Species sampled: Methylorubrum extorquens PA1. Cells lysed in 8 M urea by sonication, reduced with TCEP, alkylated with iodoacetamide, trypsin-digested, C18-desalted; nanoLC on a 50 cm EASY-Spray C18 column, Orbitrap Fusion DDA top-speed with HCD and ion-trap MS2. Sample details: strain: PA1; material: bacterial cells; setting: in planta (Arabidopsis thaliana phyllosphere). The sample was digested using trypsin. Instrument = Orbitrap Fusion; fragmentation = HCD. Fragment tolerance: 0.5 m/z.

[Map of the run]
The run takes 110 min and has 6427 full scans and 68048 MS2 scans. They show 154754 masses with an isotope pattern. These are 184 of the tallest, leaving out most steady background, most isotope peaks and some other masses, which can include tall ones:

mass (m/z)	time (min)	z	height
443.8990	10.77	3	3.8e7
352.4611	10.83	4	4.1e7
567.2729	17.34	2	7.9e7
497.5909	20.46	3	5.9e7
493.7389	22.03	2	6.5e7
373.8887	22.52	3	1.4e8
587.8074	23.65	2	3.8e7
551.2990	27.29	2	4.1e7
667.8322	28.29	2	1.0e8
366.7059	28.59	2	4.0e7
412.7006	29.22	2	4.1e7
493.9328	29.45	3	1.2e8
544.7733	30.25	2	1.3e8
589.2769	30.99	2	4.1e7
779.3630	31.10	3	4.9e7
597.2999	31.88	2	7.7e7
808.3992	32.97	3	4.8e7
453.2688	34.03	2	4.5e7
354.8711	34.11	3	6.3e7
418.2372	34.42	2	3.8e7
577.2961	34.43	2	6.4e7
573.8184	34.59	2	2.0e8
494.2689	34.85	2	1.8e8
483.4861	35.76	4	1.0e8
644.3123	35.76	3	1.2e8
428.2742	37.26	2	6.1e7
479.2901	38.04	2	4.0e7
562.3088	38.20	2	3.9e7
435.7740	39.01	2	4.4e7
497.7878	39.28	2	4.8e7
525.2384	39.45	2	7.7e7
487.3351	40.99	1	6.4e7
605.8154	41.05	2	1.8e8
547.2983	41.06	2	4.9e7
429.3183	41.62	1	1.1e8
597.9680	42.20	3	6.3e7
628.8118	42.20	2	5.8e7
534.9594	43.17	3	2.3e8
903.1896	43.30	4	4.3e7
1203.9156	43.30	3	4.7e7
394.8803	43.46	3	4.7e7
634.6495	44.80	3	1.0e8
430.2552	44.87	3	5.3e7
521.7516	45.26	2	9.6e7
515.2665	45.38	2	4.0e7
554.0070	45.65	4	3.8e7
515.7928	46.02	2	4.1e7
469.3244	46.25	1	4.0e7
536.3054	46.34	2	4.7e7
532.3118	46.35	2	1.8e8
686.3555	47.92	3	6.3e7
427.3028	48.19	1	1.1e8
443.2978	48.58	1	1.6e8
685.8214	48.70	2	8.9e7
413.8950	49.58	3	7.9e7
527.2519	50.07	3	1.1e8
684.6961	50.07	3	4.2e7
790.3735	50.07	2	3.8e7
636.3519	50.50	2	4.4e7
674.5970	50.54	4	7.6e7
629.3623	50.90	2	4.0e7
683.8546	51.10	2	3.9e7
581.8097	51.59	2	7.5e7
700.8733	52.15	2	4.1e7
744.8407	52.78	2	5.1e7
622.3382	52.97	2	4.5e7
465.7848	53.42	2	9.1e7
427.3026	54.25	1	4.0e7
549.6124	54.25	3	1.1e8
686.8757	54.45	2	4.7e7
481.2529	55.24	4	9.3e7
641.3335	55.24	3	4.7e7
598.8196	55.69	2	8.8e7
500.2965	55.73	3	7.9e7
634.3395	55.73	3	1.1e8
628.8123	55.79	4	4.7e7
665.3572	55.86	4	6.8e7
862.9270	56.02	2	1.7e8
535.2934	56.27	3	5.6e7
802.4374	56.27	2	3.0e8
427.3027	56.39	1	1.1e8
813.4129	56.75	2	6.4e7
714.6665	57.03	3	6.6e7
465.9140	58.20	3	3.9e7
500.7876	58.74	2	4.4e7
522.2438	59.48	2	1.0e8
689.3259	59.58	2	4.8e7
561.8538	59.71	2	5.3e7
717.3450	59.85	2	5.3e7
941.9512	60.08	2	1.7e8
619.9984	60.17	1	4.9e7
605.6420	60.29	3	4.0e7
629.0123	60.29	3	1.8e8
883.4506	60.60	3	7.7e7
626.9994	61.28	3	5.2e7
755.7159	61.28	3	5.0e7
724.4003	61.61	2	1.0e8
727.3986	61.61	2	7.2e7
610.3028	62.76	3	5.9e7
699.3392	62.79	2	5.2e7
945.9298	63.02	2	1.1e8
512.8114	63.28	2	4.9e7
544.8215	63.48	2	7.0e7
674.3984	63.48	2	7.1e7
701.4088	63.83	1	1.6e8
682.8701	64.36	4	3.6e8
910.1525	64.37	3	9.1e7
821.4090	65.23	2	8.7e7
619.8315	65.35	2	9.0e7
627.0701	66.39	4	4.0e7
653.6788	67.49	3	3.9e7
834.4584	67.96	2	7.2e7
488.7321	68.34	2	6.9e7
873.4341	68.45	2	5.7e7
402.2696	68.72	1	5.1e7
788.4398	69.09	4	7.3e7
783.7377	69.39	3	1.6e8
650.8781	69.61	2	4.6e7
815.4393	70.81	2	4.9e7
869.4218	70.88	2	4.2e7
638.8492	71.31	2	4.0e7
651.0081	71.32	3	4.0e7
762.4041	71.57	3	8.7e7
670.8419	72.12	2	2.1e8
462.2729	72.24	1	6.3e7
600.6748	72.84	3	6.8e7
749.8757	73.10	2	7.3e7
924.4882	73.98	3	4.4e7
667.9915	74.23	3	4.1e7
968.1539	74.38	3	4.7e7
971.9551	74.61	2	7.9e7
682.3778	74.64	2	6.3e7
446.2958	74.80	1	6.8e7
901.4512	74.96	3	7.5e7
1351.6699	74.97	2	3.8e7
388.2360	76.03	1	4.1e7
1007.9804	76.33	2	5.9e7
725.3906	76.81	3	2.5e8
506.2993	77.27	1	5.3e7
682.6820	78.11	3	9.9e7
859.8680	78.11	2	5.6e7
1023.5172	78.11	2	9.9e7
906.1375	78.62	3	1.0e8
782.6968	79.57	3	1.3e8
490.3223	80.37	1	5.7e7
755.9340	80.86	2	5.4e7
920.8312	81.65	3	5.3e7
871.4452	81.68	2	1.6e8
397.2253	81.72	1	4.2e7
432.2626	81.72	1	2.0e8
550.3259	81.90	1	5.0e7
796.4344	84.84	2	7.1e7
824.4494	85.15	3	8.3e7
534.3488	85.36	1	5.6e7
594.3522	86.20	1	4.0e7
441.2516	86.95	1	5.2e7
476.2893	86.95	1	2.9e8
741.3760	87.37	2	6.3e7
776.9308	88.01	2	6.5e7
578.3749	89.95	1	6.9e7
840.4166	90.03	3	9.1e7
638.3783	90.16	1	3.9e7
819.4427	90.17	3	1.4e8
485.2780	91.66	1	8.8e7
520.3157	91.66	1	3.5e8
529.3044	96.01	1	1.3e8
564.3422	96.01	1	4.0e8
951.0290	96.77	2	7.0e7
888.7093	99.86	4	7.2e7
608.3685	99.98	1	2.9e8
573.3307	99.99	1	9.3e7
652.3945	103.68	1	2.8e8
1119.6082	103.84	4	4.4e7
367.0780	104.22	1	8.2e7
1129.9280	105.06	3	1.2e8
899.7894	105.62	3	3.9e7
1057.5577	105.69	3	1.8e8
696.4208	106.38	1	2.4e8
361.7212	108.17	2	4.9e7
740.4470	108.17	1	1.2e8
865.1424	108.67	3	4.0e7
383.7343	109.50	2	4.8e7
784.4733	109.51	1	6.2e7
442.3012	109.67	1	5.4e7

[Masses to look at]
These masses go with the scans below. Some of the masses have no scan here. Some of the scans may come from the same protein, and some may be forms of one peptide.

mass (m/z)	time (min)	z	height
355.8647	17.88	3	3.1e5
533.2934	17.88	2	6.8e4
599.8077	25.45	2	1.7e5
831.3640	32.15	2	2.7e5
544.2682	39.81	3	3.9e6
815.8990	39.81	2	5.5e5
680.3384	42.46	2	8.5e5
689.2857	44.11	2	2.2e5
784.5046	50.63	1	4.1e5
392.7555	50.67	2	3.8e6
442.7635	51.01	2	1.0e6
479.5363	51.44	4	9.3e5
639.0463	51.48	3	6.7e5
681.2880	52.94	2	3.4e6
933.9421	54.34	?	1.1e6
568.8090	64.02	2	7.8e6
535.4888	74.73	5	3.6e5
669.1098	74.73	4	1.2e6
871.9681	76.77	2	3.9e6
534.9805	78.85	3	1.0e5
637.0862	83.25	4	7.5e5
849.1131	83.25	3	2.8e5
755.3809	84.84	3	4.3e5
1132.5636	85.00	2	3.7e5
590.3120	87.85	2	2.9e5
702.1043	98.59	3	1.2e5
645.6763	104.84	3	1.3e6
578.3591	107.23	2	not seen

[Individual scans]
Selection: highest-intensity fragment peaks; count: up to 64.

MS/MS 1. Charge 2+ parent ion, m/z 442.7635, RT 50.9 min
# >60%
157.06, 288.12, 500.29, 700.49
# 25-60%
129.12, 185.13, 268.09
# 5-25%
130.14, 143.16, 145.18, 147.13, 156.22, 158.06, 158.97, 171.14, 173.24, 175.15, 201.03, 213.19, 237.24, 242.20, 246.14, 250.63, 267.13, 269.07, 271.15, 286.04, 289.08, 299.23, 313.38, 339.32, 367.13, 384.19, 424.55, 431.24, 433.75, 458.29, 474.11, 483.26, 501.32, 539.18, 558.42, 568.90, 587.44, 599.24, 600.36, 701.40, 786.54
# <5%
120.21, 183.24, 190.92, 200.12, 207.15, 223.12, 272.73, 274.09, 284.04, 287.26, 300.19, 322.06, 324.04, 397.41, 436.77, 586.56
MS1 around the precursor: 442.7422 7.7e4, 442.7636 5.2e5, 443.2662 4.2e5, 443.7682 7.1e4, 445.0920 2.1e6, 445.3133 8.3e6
Identified fragments: y1 (175.15), y2 (288.12), y4 (500.29), y5 (599.24), y6 (700.49), b2 (185.13), b3 (286.04), y2-NH3 (271.15), y4-NH3 (483.26), b3-H2O (268.09), b4-H2O (367.13), a2 (157.06), precursor-H2O++ (433.75), y4 M+1 (501.32), y5 M+1 (600.36), y6 M+1 (701.40)
Possible sequences: {"AITVPDLR": 0.99}
From: Probable branched-chain-amino-acid aminotransferase (BK022_22125, A0A1S1P1T1, Methylorubrum extorquens)

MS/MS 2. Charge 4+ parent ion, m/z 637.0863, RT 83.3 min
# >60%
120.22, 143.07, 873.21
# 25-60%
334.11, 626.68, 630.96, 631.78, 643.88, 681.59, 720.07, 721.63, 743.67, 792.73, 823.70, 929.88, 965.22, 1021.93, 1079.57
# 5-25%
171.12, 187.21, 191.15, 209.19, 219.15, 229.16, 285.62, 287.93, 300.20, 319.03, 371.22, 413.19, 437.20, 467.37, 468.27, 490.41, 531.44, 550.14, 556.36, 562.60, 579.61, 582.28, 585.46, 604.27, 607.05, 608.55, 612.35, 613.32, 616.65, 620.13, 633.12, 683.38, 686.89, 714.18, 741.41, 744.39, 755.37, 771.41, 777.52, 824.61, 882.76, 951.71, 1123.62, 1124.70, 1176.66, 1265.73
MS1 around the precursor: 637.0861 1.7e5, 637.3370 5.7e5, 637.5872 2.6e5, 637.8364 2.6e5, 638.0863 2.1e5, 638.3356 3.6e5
Identified fragments: y3 (437.20), y3++ (219.15), y4 (550.14), y6 (721.63), y8 (951.71), y10 (1123.62), y11++ (626.68), y13++ (755.37), y14++ (823.70), y15++ (873.21), y16++ (929.88), y16+++ (620.13), y17++ (965.22), y17+++ (643.88), y18++ (1021.93), y18+++ (681.59), y20+++ (743.67), y21+++ (792.73), b2 (171.12), b3-H2O (300.20), b4-H2O (371.22), a2 (143.07), imm(F) (120.22), y10 M+1 (1124.70)
Possible sequences: {"GLFADLAIVHAWKGDTEGNLVYR": 0.99}
From: Acetyl-CoA:acetoacetyl-CoA transferase, alpha subunit (atoD, A0A1S1NZ53, Methylorubrum extorquens)

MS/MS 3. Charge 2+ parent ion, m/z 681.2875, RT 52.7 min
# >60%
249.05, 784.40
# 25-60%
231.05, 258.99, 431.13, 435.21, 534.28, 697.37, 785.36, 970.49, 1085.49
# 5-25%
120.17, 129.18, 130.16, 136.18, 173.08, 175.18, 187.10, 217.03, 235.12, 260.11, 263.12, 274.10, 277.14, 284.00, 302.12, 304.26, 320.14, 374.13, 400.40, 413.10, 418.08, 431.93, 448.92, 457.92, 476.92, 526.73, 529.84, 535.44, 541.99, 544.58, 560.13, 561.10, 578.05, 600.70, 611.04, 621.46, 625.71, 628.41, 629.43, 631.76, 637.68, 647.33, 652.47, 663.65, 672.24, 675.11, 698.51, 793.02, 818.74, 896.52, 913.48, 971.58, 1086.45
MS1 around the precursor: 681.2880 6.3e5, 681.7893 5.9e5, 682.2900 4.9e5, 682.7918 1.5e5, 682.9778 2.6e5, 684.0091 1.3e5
Identified fragments: y1 (175.18), y2 (304.26), y3 (435.21), y4 (534.28), y5 (697.37), y6 (784.40), y7 (913.48), y8 (970.49), y9 (1085.49), b2 (277.14), b3-H2O (374.13), b4-H2O (431.13), b6-H2O (647.33), a2 (249.05), precursor-H2O++ (672.24), imm(F) (120.17), imm(Y) (136.18), y4 M+1 (535.44), y5 M+1 (698.51), y6 M+1 (785.36), y8 M+1 (971.58), y9 M+1 (1086.45)
Possible sequences: {"EFDGESYVMER": 0.99}
From: Acetyl-CoA:acetoacetyl-CoA transferase, alpha subunit (atoD, A0A1S1NZ53, Methylorubrum extorquens)

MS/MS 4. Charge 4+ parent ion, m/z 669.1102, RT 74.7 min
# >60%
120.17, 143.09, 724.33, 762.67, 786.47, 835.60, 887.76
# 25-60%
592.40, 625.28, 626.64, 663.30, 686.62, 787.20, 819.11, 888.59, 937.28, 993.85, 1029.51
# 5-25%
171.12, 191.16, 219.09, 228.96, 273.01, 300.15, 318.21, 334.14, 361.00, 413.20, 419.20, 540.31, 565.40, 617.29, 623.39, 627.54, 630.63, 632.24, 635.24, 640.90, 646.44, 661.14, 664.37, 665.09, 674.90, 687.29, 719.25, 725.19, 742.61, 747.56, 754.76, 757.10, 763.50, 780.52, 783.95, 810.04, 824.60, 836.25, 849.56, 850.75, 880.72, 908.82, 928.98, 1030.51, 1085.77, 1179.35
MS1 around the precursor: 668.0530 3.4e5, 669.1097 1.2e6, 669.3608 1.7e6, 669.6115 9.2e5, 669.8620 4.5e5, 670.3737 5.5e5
Relative to scan 2, the neutral mass is about 128.10 Da heavier. Recurring here: scan 2's b2. Moved by the same mass, divided by the ion's charge: scan 2's y3 to 565.40 (y4 here), y6 to 849.56 (y7 here), y13++ to 819.11 (y14++ here), y14++ to 887.76 (y15++ here), y15++ to 937.28 (y16++ here).
Identified fragments: y4 (565.40), y7 (849.56), y14++ (819.11), y15++ (887.76), y16++ (937.28), y16+++ (625.28), y17++ (993.85), y18++ (1029.51), y18+++ (686.62), y19++ (1085.77), y19+++ (724.33), y20+++ (762.67), y21+++ (786.47), y22+++ (835.60), b2 (171.12), b3 (318.21), b6 (617.29), b3-H2O (300.15), a2 (143.09), y9++ or y14-H2O+++ (540.31), imm(F) (120.17)
Possible sequences: {"GLFADLAIVHAWKGDTEGNLVYRK": 0.99}
From: Acetyl-CoA:acetoacetyl-CoA transferase, alpha subunit (atoD, A0A1S1NZ53, Methylorubrum extorquens)

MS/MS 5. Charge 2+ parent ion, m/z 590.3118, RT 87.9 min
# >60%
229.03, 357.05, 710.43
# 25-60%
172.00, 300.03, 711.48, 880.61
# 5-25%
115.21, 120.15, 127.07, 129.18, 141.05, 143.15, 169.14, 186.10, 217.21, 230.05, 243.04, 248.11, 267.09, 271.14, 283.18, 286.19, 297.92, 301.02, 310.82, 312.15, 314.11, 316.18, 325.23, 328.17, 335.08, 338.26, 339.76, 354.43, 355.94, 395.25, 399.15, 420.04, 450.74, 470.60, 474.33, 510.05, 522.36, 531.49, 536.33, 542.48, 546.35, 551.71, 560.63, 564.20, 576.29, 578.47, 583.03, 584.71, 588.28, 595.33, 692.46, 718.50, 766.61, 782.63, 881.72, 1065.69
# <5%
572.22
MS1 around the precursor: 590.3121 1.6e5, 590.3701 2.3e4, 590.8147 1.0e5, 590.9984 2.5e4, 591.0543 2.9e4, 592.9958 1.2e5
Identified fragments: y2 (248.11), y3 (395.25), y4 (542.48), y6 (710.43), y8 (880.61), y11 (1065.69), b1 (115.21), b2 (172.00), b3 (229.03), b4 (300.03), b5 (357.05), y1-H2O (129.18), y5-H2O (595.33), y6-H2O (692.46), imm(F) (120.15), y6 M+1 (711.48), y8 M+1 (881.72)
Possible sequences: {"(+43.01)-AGGAGIPAFFTK": 0.90}
From: Acetyl-CoA:acetoacetyl-CoA transferase, alpha subunit (atoD, A0A1S1NZ53, Methylorubrum extorquens)

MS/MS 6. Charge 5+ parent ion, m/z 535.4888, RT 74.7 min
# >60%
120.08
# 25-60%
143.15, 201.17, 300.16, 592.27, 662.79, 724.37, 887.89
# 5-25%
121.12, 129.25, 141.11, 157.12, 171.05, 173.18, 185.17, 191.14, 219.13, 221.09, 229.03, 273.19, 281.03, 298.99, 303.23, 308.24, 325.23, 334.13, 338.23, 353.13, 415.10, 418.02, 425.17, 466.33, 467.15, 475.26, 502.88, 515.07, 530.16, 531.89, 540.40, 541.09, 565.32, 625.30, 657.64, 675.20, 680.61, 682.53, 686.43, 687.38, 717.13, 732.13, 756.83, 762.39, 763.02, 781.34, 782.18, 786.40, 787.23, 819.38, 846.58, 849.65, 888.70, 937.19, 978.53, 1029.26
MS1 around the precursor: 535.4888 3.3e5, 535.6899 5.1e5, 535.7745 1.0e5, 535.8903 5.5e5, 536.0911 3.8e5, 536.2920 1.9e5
The same neutral mass as scan 4, in a different charge state and at about the same time. The peaks in common include that scan's y7, y14++, y15++, y16++, y16+++, y18++, y19+++ and y21+++.
Identified fragments: y2 (303.23), y3 (466.33), y4 (565.32), y7 (849.65), y8 (978.53), y14++ (819.38), y15++ (887.89), y15+++ (592.27), y16++ (937.19), y16+++ (625.30), y17+++ (662.79), y18++ (1029.26), y19+++ (724.37), y21+++ (786.40), b2 (171.05), b13+++ (475.26), y1-H2O (129.25), b3-H2O (300.16), a2 (143.15), imm(F) (120.08), y3 M+1 (467.15)
Possible sequences: {"GLFADLAIVHAWKGDTEGNLVYRK": 0.99}
From: Acetyl-CoA:acetoacetyl-CoA transferase, alpha subunit (atoD, A0A1S1NZ53, Methylorubrum extorquens)

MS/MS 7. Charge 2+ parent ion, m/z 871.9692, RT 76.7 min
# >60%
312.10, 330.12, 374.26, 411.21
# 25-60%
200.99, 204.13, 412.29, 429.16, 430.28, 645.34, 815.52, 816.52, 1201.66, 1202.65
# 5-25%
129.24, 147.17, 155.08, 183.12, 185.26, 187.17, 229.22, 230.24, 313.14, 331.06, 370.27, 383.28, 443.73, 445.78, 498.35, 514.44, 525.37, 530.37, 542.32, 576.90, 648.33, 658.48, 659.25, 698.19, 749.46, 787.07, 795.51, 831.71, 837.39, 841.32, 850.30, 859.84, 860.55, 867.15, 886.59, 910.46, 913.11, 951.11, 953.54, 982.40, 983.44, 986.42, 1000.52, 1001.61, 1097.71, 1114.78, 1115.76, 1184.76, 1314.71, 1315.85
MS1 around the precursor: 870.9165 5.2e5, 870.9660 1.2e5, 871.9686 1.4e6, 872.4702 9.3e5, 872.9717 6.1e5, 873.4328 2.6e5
Identified fragments: y1 (147.17), y2 (204.13), y4 (374.26), y6 (530.37), y7 (645.34), y9 (815.52), y10 (886.59), y10++ (443.73), y11 (1000.52), y13 (1201.66), y14 (1314.71), b2 (229.22), b3 (330.12), b4 (429.16), b5 (542.32), y2-NH3 (187.17), b3-H2O (312.10), b4-H2O (411.21), b9-H2O (910.46), a2 (200.99), y9 M+1 (816.52), y14 M+1 (1315.85)
Possible sequences: {"DLTVISNNAGIDGVGLGK": 0.99}
From: Acetyl-CoA:acetoacetyl-CoA transferase, alpha subunit (atoD, A0A1S1NZ53, Methylorubrum extorquens)

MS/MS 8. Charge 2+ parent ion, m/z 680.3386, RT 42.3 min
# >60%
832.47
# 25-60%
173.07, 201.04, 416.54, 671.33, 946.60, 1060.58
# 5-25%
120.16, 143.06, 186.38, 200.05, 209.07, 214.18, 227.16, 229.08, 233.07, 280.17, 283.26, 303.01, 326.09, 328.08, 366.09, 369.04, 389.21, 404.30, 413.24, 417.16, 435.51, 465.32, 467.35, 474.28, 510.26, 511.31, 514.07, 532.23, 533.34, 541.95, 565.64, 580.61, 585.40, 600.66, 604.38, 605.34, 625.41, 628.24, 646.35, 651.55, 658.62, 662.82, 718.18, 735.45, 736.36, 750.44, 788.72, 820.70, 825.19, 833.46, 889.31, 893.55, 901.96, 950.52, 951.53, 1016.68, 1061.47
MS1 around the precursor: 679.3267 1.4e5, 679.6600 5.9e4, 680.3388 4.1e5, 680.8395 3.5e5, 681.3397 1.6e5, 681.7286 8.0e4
Identified fragments: y4 (404.30), y5 (533.34), y6 (604.38), y7 (735.45), y8 (832.47), y9 (946.60), y10 (1060.58), b2 (201.04), b6 (625.41), b5-H2O (510.26), a2 (173.07), precursor-H2O++ (671.33), y8 M+1 (833.46), y10 M+1 (1061.47)
Possible sequences: {"SIVNNPMAETGAR": 0.99}
From: Probable branched-chain-amino-acid aminotransferase (BK022_22125, A0A1S1P1T1, Methylorubrum extorquens)

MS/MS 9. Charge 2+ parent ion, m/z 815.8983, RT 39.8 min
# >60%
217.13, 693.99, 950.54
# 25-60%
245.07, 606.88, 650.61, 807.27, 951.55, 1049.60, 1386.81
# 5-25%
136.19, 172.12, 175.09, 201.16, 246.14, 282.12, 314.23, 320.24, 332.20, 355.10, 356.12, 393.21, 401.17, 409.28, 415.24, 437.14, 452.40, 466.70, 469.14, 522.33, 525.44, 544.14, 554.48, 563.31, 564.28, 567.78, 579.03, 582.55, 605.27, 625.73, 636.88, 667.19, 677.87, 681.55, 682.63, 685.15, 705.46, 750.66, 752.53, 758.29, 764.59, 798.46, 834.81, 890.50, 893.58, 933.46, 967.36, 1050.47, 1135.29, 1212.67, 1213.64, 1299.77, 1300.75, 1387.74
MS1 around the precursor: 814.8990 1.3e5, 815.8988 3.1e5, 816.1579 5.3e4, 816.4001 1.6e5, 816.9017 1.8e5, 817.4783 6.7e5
Identified fragments: y1 (175.09), y3 (393.21), y4 (522.33), y6 (764.59), y7 (893.58), y8 (950.54), y9 (1049.60), y9++ (525.44), y10 (1212.67), y10++ (606.88), y11 (1299.77), y12 (1386.81), y12++ (693.99), y13++ (750.66), b2 (245.07), b3 (332.20), b5 (582.55), b6 (681.55), y8-NH3 (933.46), b3-H2O (314.23), b4-H2O (401.17), a2 (217.13), a5 (554.48), y5 or y11++ (650.61), precursor-H2O++ (807.27), imm(Y) (136.19), y8 M+1 (951.55), y9 M+1 (1050.47), y10 M+1 (1213.64), y11 M+1 (1300.75), y12 M+1 (1387.74)
Possible sequences: {"MISSYVGENKEFAR": 0.99}
From: Acetyl-CoA:acetoacetyl-CoA transferase, alpha subunit (atoD, A0A1S1NZ53, Methylorubrum extorquens)

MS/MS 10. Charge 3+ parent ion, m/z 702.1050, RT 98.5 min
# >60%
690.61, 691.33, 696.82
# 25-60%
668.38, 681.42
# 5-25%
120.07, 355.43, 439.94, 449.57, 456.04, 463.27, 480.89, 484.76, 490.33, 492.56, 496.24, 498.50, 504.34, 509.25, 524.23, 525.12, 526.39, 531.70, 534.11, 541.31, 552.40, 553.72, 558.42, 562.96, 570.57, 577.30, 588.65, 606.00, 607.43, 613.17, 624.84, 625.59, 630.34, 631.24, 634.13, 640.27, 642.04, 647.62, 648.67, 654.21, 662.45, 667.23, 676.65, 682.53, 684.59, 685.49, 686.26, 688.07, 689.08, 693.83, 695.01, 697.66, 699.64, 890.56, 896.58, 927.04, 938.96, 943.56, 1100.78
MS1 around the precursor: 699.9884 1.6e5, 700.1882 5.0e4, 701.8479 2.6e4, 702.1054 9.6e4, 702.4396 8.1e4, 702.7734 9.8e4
Identified fragments: no ion series assigned
Possible sequences: none found

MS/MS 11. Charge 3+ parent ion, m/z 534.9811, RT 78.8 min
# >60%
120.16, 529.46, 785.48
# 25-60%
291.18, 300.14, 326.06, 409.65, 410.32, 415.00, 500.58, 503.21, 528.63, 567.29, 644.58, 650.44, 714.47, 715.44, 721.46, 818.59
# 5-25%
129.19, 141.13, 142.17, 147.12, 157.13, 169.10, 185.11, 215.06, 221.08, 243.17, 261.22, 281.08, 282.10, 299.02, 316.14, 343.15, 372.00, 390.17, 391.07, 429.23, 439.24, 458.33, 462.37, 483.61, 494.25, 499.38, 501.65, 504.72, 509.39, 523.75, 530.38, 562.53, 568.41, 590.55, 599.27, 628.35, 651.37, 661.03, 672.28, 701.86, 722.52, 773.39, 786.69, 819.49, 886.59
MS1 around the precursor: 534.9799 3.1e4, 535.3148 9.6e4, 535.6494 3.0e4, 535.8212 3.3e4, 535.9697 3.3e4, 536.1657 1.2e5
Identified fragments: y1 (147.12), y3 (291.18), y4 (390.17), y5 (503.21), y6 (650.44), y7 (721.46), y8 (818.59), y8++ (409.65), b5 (567.29), b6 (714.47), b7 (785.48), imm(F) (120.16), b5 M+1 (568.41), y6 M+1 (651.37), y7 M+1 (722.52), y8 M+1 (819.49)
Possible sequences: {"KPIDIFAPAFIVSGK": 0.99}
From: Uncharacterized protein (KEC54_00220, A0AAX3WF49, Methylorubrum extorquens)

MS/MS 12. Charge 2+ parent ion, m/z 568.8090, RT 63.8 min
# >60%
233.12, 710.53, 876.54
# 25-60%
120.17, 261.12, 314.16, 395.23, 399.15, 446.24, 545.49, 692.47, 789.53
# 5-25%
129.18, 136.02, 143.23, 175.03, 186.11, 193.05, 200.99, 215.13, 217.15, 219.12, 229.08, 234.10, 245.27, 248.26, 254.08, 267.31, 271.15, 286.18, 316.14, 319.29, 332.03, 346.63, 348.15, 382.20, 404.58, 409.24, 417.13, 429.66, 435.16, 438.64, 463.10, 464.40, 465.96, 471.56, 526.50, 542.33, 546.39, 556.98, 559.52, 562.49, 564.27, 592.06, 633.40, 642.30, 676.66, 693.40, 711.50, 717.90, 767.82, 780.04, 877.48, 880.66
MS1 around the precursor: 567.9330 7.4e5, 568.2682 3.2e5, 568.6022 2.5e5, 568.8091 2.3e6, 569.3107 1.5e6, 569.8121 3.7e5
Compared with scan 5, this peptide measures about 43.01 Da lighter. Recurring here: that scan's y2, y3, y4, y6 and y8. Shifted by that mass: scan 5's b3 to 186.11, b5 to 314.16.
Identified fragments: y2 (248.26), y3 (395.23), y4 (542.33), y6 (710.53), y8 (880.66), b3 (186.11), b5 (314.16), y6-H2O (692.47), b6-H2O (409.24), a4 (229.08), a5 (286.18), b2 or y1-H2O (129.18), imm(F) (120.17), y6-H2O M+1 (693.40), y6 M+1 (711.50)
Possible sequences: {"AGGAGIPAFFTK": 0.98}
From: Acetyl-CoA:acetoacetyl-CoA transferase, alpha subunit (atoD, A0A1S1NZ53, Methylorubrum extorquens)

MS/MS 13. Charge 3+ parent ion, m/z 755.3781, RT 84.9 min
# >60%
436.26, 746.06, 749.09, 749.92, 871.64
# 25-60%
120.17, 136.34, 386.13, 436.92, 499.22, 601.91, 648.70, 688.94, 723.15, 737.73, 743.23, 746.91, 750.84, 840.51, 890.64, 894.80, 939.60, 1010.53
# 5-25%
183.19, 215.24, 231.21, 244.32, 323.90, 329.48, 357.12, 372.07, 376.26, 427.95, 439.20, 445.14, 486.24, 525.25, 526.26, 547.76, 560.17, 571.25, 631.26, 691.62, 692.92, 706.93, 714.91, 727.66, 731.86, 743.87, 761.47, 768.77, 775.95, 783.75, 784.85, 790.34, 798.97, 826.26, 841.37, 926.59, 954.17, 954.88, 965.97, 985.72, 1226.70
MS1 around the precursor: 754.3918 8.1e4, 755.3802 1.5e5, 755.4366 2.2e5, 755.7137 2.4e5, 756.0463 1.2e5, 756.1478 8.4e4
Identified fragments: y6++ (323.90), y8 (871.64), y9 (985.72), b7 (761.47), b8 (890.64), b13++ (746.06), imm(F) (120.17), imm(Y) (136.34)
Possible sequences: {"QYLGGELEIEFNPQGTLAER": 0.90}
From: Acetyl-CoA:acetoacetyl-CoA transferase, alpha subunit (atoD, A0A1S1NZ53, Methylorubrum extorquens)

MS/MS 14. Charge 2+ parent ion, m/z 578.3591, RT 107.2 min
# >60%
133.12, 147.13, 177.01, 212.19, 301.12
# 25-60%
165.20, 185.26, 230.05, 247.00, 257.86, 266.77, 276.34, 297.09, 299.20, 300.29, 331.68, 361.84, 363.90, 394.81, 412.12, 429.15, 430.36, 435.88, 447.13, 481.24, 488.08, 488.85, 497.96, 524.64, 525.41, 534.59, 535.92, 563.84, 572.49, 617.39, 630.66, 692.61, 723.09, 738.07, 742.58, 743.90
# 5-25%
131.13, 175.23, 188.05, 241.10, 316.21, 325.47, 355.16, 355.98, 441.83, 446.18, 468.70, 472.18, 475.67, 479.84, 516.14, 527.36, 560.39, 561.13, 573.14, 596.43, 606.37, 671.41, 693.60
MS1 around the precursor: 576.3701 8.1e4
Identified fragments: y1 (147.13), y4 (430.36), y7 (742.58), b1 (131.13), b2 (230.05), b3 (301.12), b5 (527.36), b2-H2O (212.19)
Possible sequences: {"(+43.01)-SVALLAQVLAK": 0.90}
From: Probable branched-chain-amino-acid aminotransferase (BK022_22125, A0A1S1P1T1, Methylorubrum extorquens)

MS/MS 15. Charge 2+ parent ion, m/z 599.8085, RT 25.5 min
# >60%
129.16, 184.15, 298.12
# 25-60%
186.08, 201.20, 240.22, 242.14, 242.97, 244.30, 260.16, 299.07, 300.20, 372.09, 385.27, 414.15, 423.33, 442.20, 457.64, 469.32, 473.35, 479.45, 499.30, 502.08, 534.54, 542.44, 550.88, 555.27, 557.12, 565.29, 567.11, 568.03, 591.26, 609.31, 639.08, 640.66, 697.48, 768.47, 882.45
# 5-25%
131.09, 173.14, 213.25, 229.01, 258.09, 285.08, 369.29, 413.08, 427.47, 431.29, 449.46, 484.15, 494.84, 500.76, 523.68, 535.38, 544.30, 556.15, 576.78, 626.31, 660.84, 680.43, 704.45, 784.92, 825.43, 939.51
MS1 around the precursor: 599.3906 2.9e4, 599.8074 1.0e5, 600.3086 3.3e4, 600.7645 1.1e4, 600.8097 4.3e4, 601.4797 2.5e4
Identified fragments: y2 (260.16), y5 (431.29), b2 (258.09), b4 (484.15), b5 (555.27), b6 (626.31), b7 (697.48), b8 (768.47), b9 (825.43), b10 (882.45), b11 (939.51), y2-H2O (242.14), b2-H2O (240.22), b7-NH3 (680.43), precursor-H2O++ (591.26)
Possible sequences: {"KEPEAAAAGGGQI": 0.99}
From: Acetyl-CoA:acetoacetyl-CoA transferase, alpha subunit (atoD, A0A1S1NZ53, Methylorubrum extorquens)

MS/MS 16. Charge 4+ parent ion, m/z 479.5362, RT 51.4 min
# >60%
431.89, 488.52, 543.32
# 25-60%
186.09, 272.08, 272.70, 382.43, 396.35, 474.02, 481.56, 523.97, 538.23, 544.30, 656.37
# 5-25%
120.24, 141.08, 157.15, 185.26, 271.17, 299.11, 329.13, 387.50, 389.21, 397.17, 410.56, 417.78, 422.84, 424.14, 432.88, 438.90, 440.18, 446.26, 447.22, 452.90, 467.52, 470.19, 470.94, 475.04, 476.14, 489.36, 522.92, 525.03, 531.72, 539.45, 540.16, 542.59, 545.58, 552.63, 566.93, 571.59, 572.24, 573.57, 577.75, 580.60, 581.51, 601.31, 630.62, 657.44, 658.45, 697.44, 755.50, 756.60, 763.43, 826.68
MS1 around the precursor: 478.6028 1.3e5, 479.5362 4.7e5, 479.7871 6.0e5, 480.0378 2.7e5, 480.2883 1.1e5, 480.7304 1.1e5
Identified fragments: y3 (389.21), y4 (446.26), y5 (543.32), y6 (656.37), y7 (755.50), b3 (186.09), b4 (299.11), b11++ (545.58), y1-H2O (157.15), a4 (271.17), y5 M+1 (544.30), y6 M+1 (657.44), y7 M+1 (756.60)
Possible sequences: {"GGALVTRPLSHAVLPGITR": 0.99}
From: Probable branched-chain-amino-acid aminotransferase (BK022_22125, A0A1S1P1T1, Methylorubrum extorquens)

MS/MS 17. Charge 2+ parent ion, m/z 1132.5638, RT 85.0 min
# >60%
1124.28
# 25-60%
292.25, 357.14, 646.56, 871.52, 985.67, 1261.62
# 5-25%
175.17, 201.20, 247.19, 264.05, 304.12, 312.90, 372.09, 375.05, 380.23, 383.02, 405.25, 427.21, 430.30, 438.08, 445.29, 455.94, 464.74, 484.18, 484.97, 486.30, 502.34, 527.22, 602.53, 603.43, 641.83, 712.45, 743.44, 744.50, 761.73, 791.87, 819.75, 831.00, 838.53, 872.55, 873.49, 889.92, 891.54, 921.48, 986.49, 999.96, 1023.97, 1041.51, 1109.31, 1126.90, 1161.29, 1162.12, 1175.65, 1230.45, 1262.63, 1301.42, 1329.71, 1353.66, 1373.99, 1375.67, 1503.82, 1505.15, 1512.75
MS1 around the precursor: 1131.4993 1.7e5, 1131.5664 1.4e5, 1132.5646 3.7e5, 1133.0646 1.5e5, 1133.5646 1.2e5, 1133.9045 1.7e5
Identified fragments: y1 (175.17), y2 (304.12), y3 (375.05), y6 (646.56), y8 (871.52), y9 (985.67), y11 (1261.62), y13 (1503.82), b2 (292.25), b3 (405.25), y3-H2O (357.14), b4-NH3 (445.29), b5-NH3 (502.34), b7-H2O (743.44), b7-NH3 (744.50), b12-H2O (1375.67), a2 (264.05)
Possible sequences: {"QYLGGELEIEFNPQGTLAER": 0.98}
From: Acetyl-CoA:acetoacetyl-CoA transferase, alpha subunit (atoD, A0A1S1NZ53, Methylorubrum extorquens)

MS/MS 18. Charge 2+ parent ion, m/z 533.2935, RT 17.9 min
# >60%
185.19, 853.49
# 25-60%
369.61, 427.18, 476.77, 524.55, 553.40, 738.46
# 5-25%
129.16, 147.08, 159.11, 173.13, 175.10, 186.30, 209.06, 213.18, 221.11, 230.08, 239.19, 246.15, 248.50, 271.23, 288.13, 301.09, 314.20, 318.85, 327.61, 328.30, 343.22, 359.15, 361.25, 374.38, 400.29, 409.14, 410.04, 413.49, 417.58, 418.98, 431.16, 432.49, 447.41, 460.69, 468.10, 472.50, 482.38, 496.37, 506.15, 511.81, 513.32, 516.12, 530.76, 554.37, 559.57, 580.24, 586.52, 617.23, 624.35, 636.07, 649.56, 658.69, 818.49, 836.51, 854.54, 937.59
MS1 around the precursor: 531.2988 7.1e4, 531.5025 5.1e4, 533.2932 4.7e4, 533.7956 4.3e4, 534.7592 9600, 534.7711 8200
Identified fragments: y1 (175.10), y2 (246.15), y3 (359.15), y4 (496.37), y5 (553.40), y6 (624.35), y7 (738.46), y8 (853.49), y8++ (427.18), y9++ (476.77), b2 (213.18), b3 (328.30), b5 (513.32), a2 (185.19), precursor-H2O++ (524.55), y5 M+1 (554.37), y8 M+1 (854.54)
Possible sequences: {"LVDNAGHLAR": 0.99}
From: Probable branched-chain-amino-acid aminotransferase (BK022_22125, A0A1S1P1T1, Methylorubrum extorquens)

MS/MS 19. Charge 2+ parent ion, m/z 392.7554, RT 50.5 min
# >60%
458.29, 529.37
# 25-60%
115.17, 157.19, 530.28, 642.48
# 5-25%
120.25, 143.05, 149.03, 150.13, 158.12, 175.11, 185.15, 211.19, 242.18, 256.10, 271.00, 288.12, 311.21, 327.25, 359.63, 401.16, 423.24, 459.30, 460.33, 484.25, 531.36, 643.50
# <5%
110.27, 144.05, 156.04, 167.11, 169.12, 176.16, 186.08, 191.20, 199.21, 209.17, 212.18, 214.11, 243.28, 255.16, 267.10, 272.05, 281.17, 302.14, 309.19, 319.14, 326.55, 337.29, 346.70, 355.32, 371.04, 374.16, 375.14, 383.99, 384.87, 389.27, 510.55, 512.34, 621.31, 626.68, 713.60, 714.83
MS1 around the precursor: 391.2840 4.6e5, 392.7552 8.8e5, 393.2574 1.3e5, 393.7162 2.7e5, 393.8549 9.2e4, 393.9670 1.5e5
Identified fragments: y1 (175.11), y2 (288.12), y4 (458.29), y5 (529.37), y6 (642.48), b2 (143.05), b3 (256.10), b4 (327.25), y1-H2O (157.19), y5-NH3 (512.34), b4-H2O (309.19), a2 (115.17), y4 M+1 (459.30), y5 M+1 (530.28), y6 M+1 (643.50)
Possible sequences: {"AALAGLLR": 0.99}
From: Acetyl-CoA:acetoacetyl-CoA transferase, alpha subunit (atoD, A0A1S1NZ53, Methylorubrum extorquens)

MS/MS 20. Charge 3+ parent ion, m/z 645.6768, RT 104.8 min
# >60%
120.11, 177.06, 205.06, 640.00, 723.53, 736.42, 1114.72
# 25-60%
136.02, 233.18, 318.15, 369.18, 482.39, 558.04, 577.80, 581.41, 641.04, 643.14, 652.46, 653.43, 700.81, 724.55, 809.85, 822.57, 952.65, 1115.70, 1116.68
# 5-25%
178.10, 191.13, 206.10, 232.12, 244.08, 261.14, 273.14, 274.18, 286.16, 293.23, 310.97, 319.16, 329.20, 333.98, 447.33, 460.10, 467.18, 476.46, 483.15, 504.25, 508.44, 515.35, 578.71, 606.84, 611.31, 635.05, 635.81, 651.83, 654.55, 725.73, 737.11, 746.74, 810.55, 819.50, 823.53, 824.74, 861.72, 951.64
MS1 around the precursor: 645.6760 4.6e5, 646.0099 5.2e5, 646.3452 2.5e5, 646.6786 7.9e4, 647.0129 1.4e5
Identified fragments: y2 (232.12), y3 (369.18), y4 (482.39), y5 (581.41), y6 (652.46), y7 (723.53), y8 (822.57), y9 (951.64), y9++ (476.46), y10 (1114.72), y10++ (558.04), y12++ (643.14), y13++ (700.81), y15++ (809.85), y16+++ (577.80), b2 (205.06), b11++ (606.84), b4-H2O (447.33), a2 (177.06), b3 or y9+++ (318.15), precursor-H2O+++ (640.00), imm(F) (120.11), imm(Y) (136.02), y8 M+1 (823.53), y10 M+1 (1115.70)
Possible sequences: {"GFLFADGIYEVAAVLHGR": 0.99}
From: Probable branched-chain-amino-acid aminotransferase (BK022_22125, A0A1S1P1T1, Methylorubrum extorquens)

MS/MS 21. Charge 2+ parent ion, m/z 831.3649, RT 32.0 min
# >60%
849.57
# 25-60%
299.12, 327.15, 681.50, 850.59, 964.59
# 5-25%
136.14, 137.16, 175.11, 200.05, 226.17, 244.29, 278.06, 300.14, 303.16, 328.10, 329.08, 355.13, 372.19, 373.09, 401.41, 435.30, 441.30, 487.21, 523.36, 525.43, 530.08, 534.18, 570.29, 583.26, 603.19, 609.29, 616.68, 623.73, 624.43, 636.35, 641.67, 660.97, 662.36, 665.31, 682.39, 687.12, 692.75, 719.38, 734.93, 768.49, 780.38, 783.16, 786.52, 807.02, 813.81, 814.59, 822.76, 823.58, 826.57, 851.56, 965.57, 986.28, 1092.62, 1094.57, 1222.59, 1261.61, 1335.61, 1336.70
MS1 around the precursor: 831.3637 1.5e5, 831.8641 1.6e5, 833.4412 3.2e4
Identified fragments: y1 (175.11), y2 (303.16), y4 (523.36), y5 (624.43), y6 (681.50), y8 (849.57), y9 (964.59), y10 (1092.62), y12 (1335.61), b2 (327.15), b3 (441.30), b4 (570.29), a2 (299.12), precursor-H2O++ (822.76), y8 M+1 (850.59), y9 M+1 (965.57), y12 M+1 (1336.70)
Possible sequences: {"YYNEQDPAGTGYQR": 0.99}
From: Uncharacterized protein (KEC54_00220, A0AAX3WF49, Methylorubrum extorquens)

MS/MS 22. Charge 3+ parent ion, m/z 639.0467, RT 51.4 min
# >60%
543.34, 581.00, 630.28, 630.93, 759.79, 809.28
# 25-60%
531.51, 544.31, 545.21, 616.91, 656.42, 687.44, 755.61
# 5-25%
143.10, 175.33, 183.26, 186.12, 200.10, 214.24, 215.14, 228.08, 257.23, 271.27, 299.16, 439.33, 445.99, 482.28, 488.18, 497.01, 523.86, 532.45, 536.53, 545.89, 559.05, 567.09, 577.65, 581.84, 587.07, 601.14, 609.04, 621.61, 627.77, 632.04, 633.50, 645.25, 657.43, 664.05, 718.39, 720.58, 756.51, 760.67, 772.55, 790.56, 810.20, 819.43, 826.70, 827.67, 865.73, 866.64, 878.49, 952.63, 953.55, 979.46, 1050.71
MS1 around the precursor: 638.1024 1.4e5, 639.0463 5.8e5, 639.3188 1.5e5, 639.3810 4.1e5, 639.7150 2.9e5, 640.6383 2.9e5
Same neutral mass as scan 16, in a different charge state and at about the same time. Shared peaks include scan 16's b3, b4, y5, y6 and y7.
Identified fragments: y1 (175.33), y5 (543.34), y6 (656.42), y7 (755.61), y8 (826.70), y10 (1050.71), y14++ (759.79), y15++ (809.28), b3 (186.12), b4 (299.16), b10 (952.63), b12++ (581.00), b13++ (630.28), b11-H2O++ (536.53), b9 or y16++ (865.73), precursor-H2O+++ (633.50), y5 M+1 (544.31), y6 M+1 (657.43), y7 M+1 (756.51), b10 M+1 (953.55)
Possible sequences: {"GGALVTRPLSHAVLPGITR": 0.99}
From: Probable branched-chain-amino-acid aminotransferase (BK022_22125, A0A1S1P1T1, Methylorubrum extorquens)

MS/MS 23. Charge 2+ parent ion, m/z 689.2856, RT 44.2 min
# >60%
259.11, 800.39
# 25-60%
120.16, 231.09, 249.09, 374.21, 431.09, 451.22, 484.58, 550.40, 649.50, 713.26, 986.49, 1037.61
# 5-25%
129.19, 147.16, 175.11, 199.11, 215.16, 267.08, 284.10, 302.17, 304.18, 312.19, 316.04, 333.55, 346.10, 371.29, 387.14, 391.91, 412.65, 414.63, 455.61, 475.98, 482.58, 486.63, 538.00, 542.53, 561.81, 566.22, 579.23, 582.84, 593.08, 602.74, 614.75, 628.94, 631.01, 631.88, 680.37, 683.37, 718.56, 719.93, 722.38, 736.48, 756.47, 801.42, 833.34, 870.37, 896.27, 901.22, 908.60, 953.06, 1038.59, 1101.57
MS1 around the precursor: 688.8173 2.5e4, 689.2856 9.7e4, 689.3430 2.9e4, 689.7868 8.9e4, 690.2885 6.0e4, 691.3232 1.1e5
Against scan 3, this peptide measures about 16.00 Da heavier. The peaks in common include that scan's y1 and y2. Moved by the same mass: scan 3's y3 to 451.22, y4 to 550.40, y5 to 713.26, y6 to 800.39, y8 to 986.49.
Identified fragments: y1 (175.11), y2 (304.18), y3 (451.22), y4 (550.40), y5 (713.26), y6 (800.39), y8 (986.49), y9 (1101.57), b2-H2O (259.11), b3-H2O (374.21), b4-H2O (431.09), a2 (249.09), precursor-H2O++ (680.37), imm(F) (120.16), y6 M+1 (801.42)
Possible sequences: {"EFDGESYVM(+15.99)ER": 0.99}
From: Acetyl-CoA:acetoacetyl-CoA transferase, alpha subunit (atoD, A0A1S1NZ53, Methylorubrum extorquens)

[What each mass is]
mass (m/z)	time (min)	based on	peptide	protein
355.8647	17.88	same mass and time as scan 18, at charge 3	LVDNAGHLAR	Probable branched-chain-amino-acid aminotransferase (A0A1S1P1T1)
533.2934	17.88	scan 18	LVDNAGHLAR	Probable branched-chain-amino-acid aminotransferase (A0A1S1P1T1)
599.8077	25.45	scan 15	KEPEAAAAGGGQI	atoD
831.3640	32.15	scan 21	YYNEQDPAGTGYQR	Uncharacterized protein (A0AAX3WF49)
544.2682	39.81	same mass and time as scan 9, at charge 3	MISSYVGENKEFAR	atoD
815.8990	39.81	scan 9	MISSYVGENKEFAR	atoD
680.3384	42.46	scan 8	SIVNNPMAETGAR	Probable branched-chain-amino-acid aminotransferase (A0A1S1P1T1)
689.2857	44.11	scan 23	EFDGESYVM(+15.99)ER	atoD
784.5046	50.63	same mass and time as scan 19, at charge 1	AALAGLLR	atoD
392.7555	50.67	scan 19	AALAGLLR	atoD
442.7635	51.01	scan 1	AITVPDLR	Probable branched-chain-amino-acid aminotransferase (A0A1S1P1T1)
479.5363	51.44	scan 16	GGALVTRPLSHAVLPGITR	Probable branched-chain-amino-acid aminotransferase (A0A1S1P1T1)
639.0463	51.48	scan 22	GGALVTRPLSHAVLPGITR	Probable branched-chain-amino-acid aminotransferase (A0A1S1P1T1)
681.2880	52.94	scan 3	EFDGESYVMER	atoD
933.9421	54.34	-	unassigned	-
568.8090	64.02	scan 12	AGGAGIPAFFTK	atoD
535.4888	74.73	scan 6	GLFADLAIVHAWKGDTEGNLVYRK	atoD
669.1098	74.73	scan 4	GLFADLAIVHAWKGDTEGNLVYRK	atoD
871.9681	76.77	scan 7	DLTVISNNAGIDGVGLGK	atoD
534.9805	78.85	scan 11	KPIDIFAPAFIVSGK	Uncharacterized protein (A0AAX3WF49)
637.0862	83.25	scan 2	GLFADLAIVHAWKGDTEGNLVYR	atoD
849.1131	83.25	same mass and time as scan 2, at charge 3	GLFADLAIVHAWKGDTEGNLVYR	atoD
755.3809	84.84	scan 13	QYLGGELEIEFNPQGTLAER	atoD
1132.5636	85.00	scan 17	QYLGGELEIEFNPQGTLAER	atoD
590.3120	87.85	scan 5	(+43.01)-AGGAGIPAFFTK	atoD
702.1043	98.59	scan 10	unassigned	-
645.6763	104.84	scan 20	GFLFADGIYEVAAVLHGR	Probable branched-chain-amino-acid aminotransferase (A0A1S1P1T1)
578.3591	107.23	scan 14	(+43.01)-SVALLAQVLAK	Probable branched-chain-amino-acid aminotransferase (A0A1S1P1T1)

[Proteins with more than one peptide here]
- Scans 1, 8, 14, 16, 18, 20 and 22: 6 peptides of Probable branched-chain-amino-acid aminotransferase (BK022_22125, A0A1S1P1T1, Methylorubrum extorquens). These scans cover residues 25-52, 121-141, 149-159 and 192-210 of its 285 residues.
- Scans 2, 3, 4, 5, 6, 7, 9, 12, 13, 15, 17, 19 and 23: 9 peptides of Acetyl-CoA:acetoacetyl-CoA transferase, alpha subunit (atoD, A0A1S1NZ53, Methylorubrum extorquens). These scans cover residues 10-17, 47-64, 74-107, 110-121, 136-170 and 233-245 of its 245 residues.
- Scans 11 and 21: 2 peptides of Uncharacterized protein (KEC54_00220, A0AAX3WF49, Methylorubrum extorquens). These scans cover residues 61-75 and 126-139 of its 142 residues.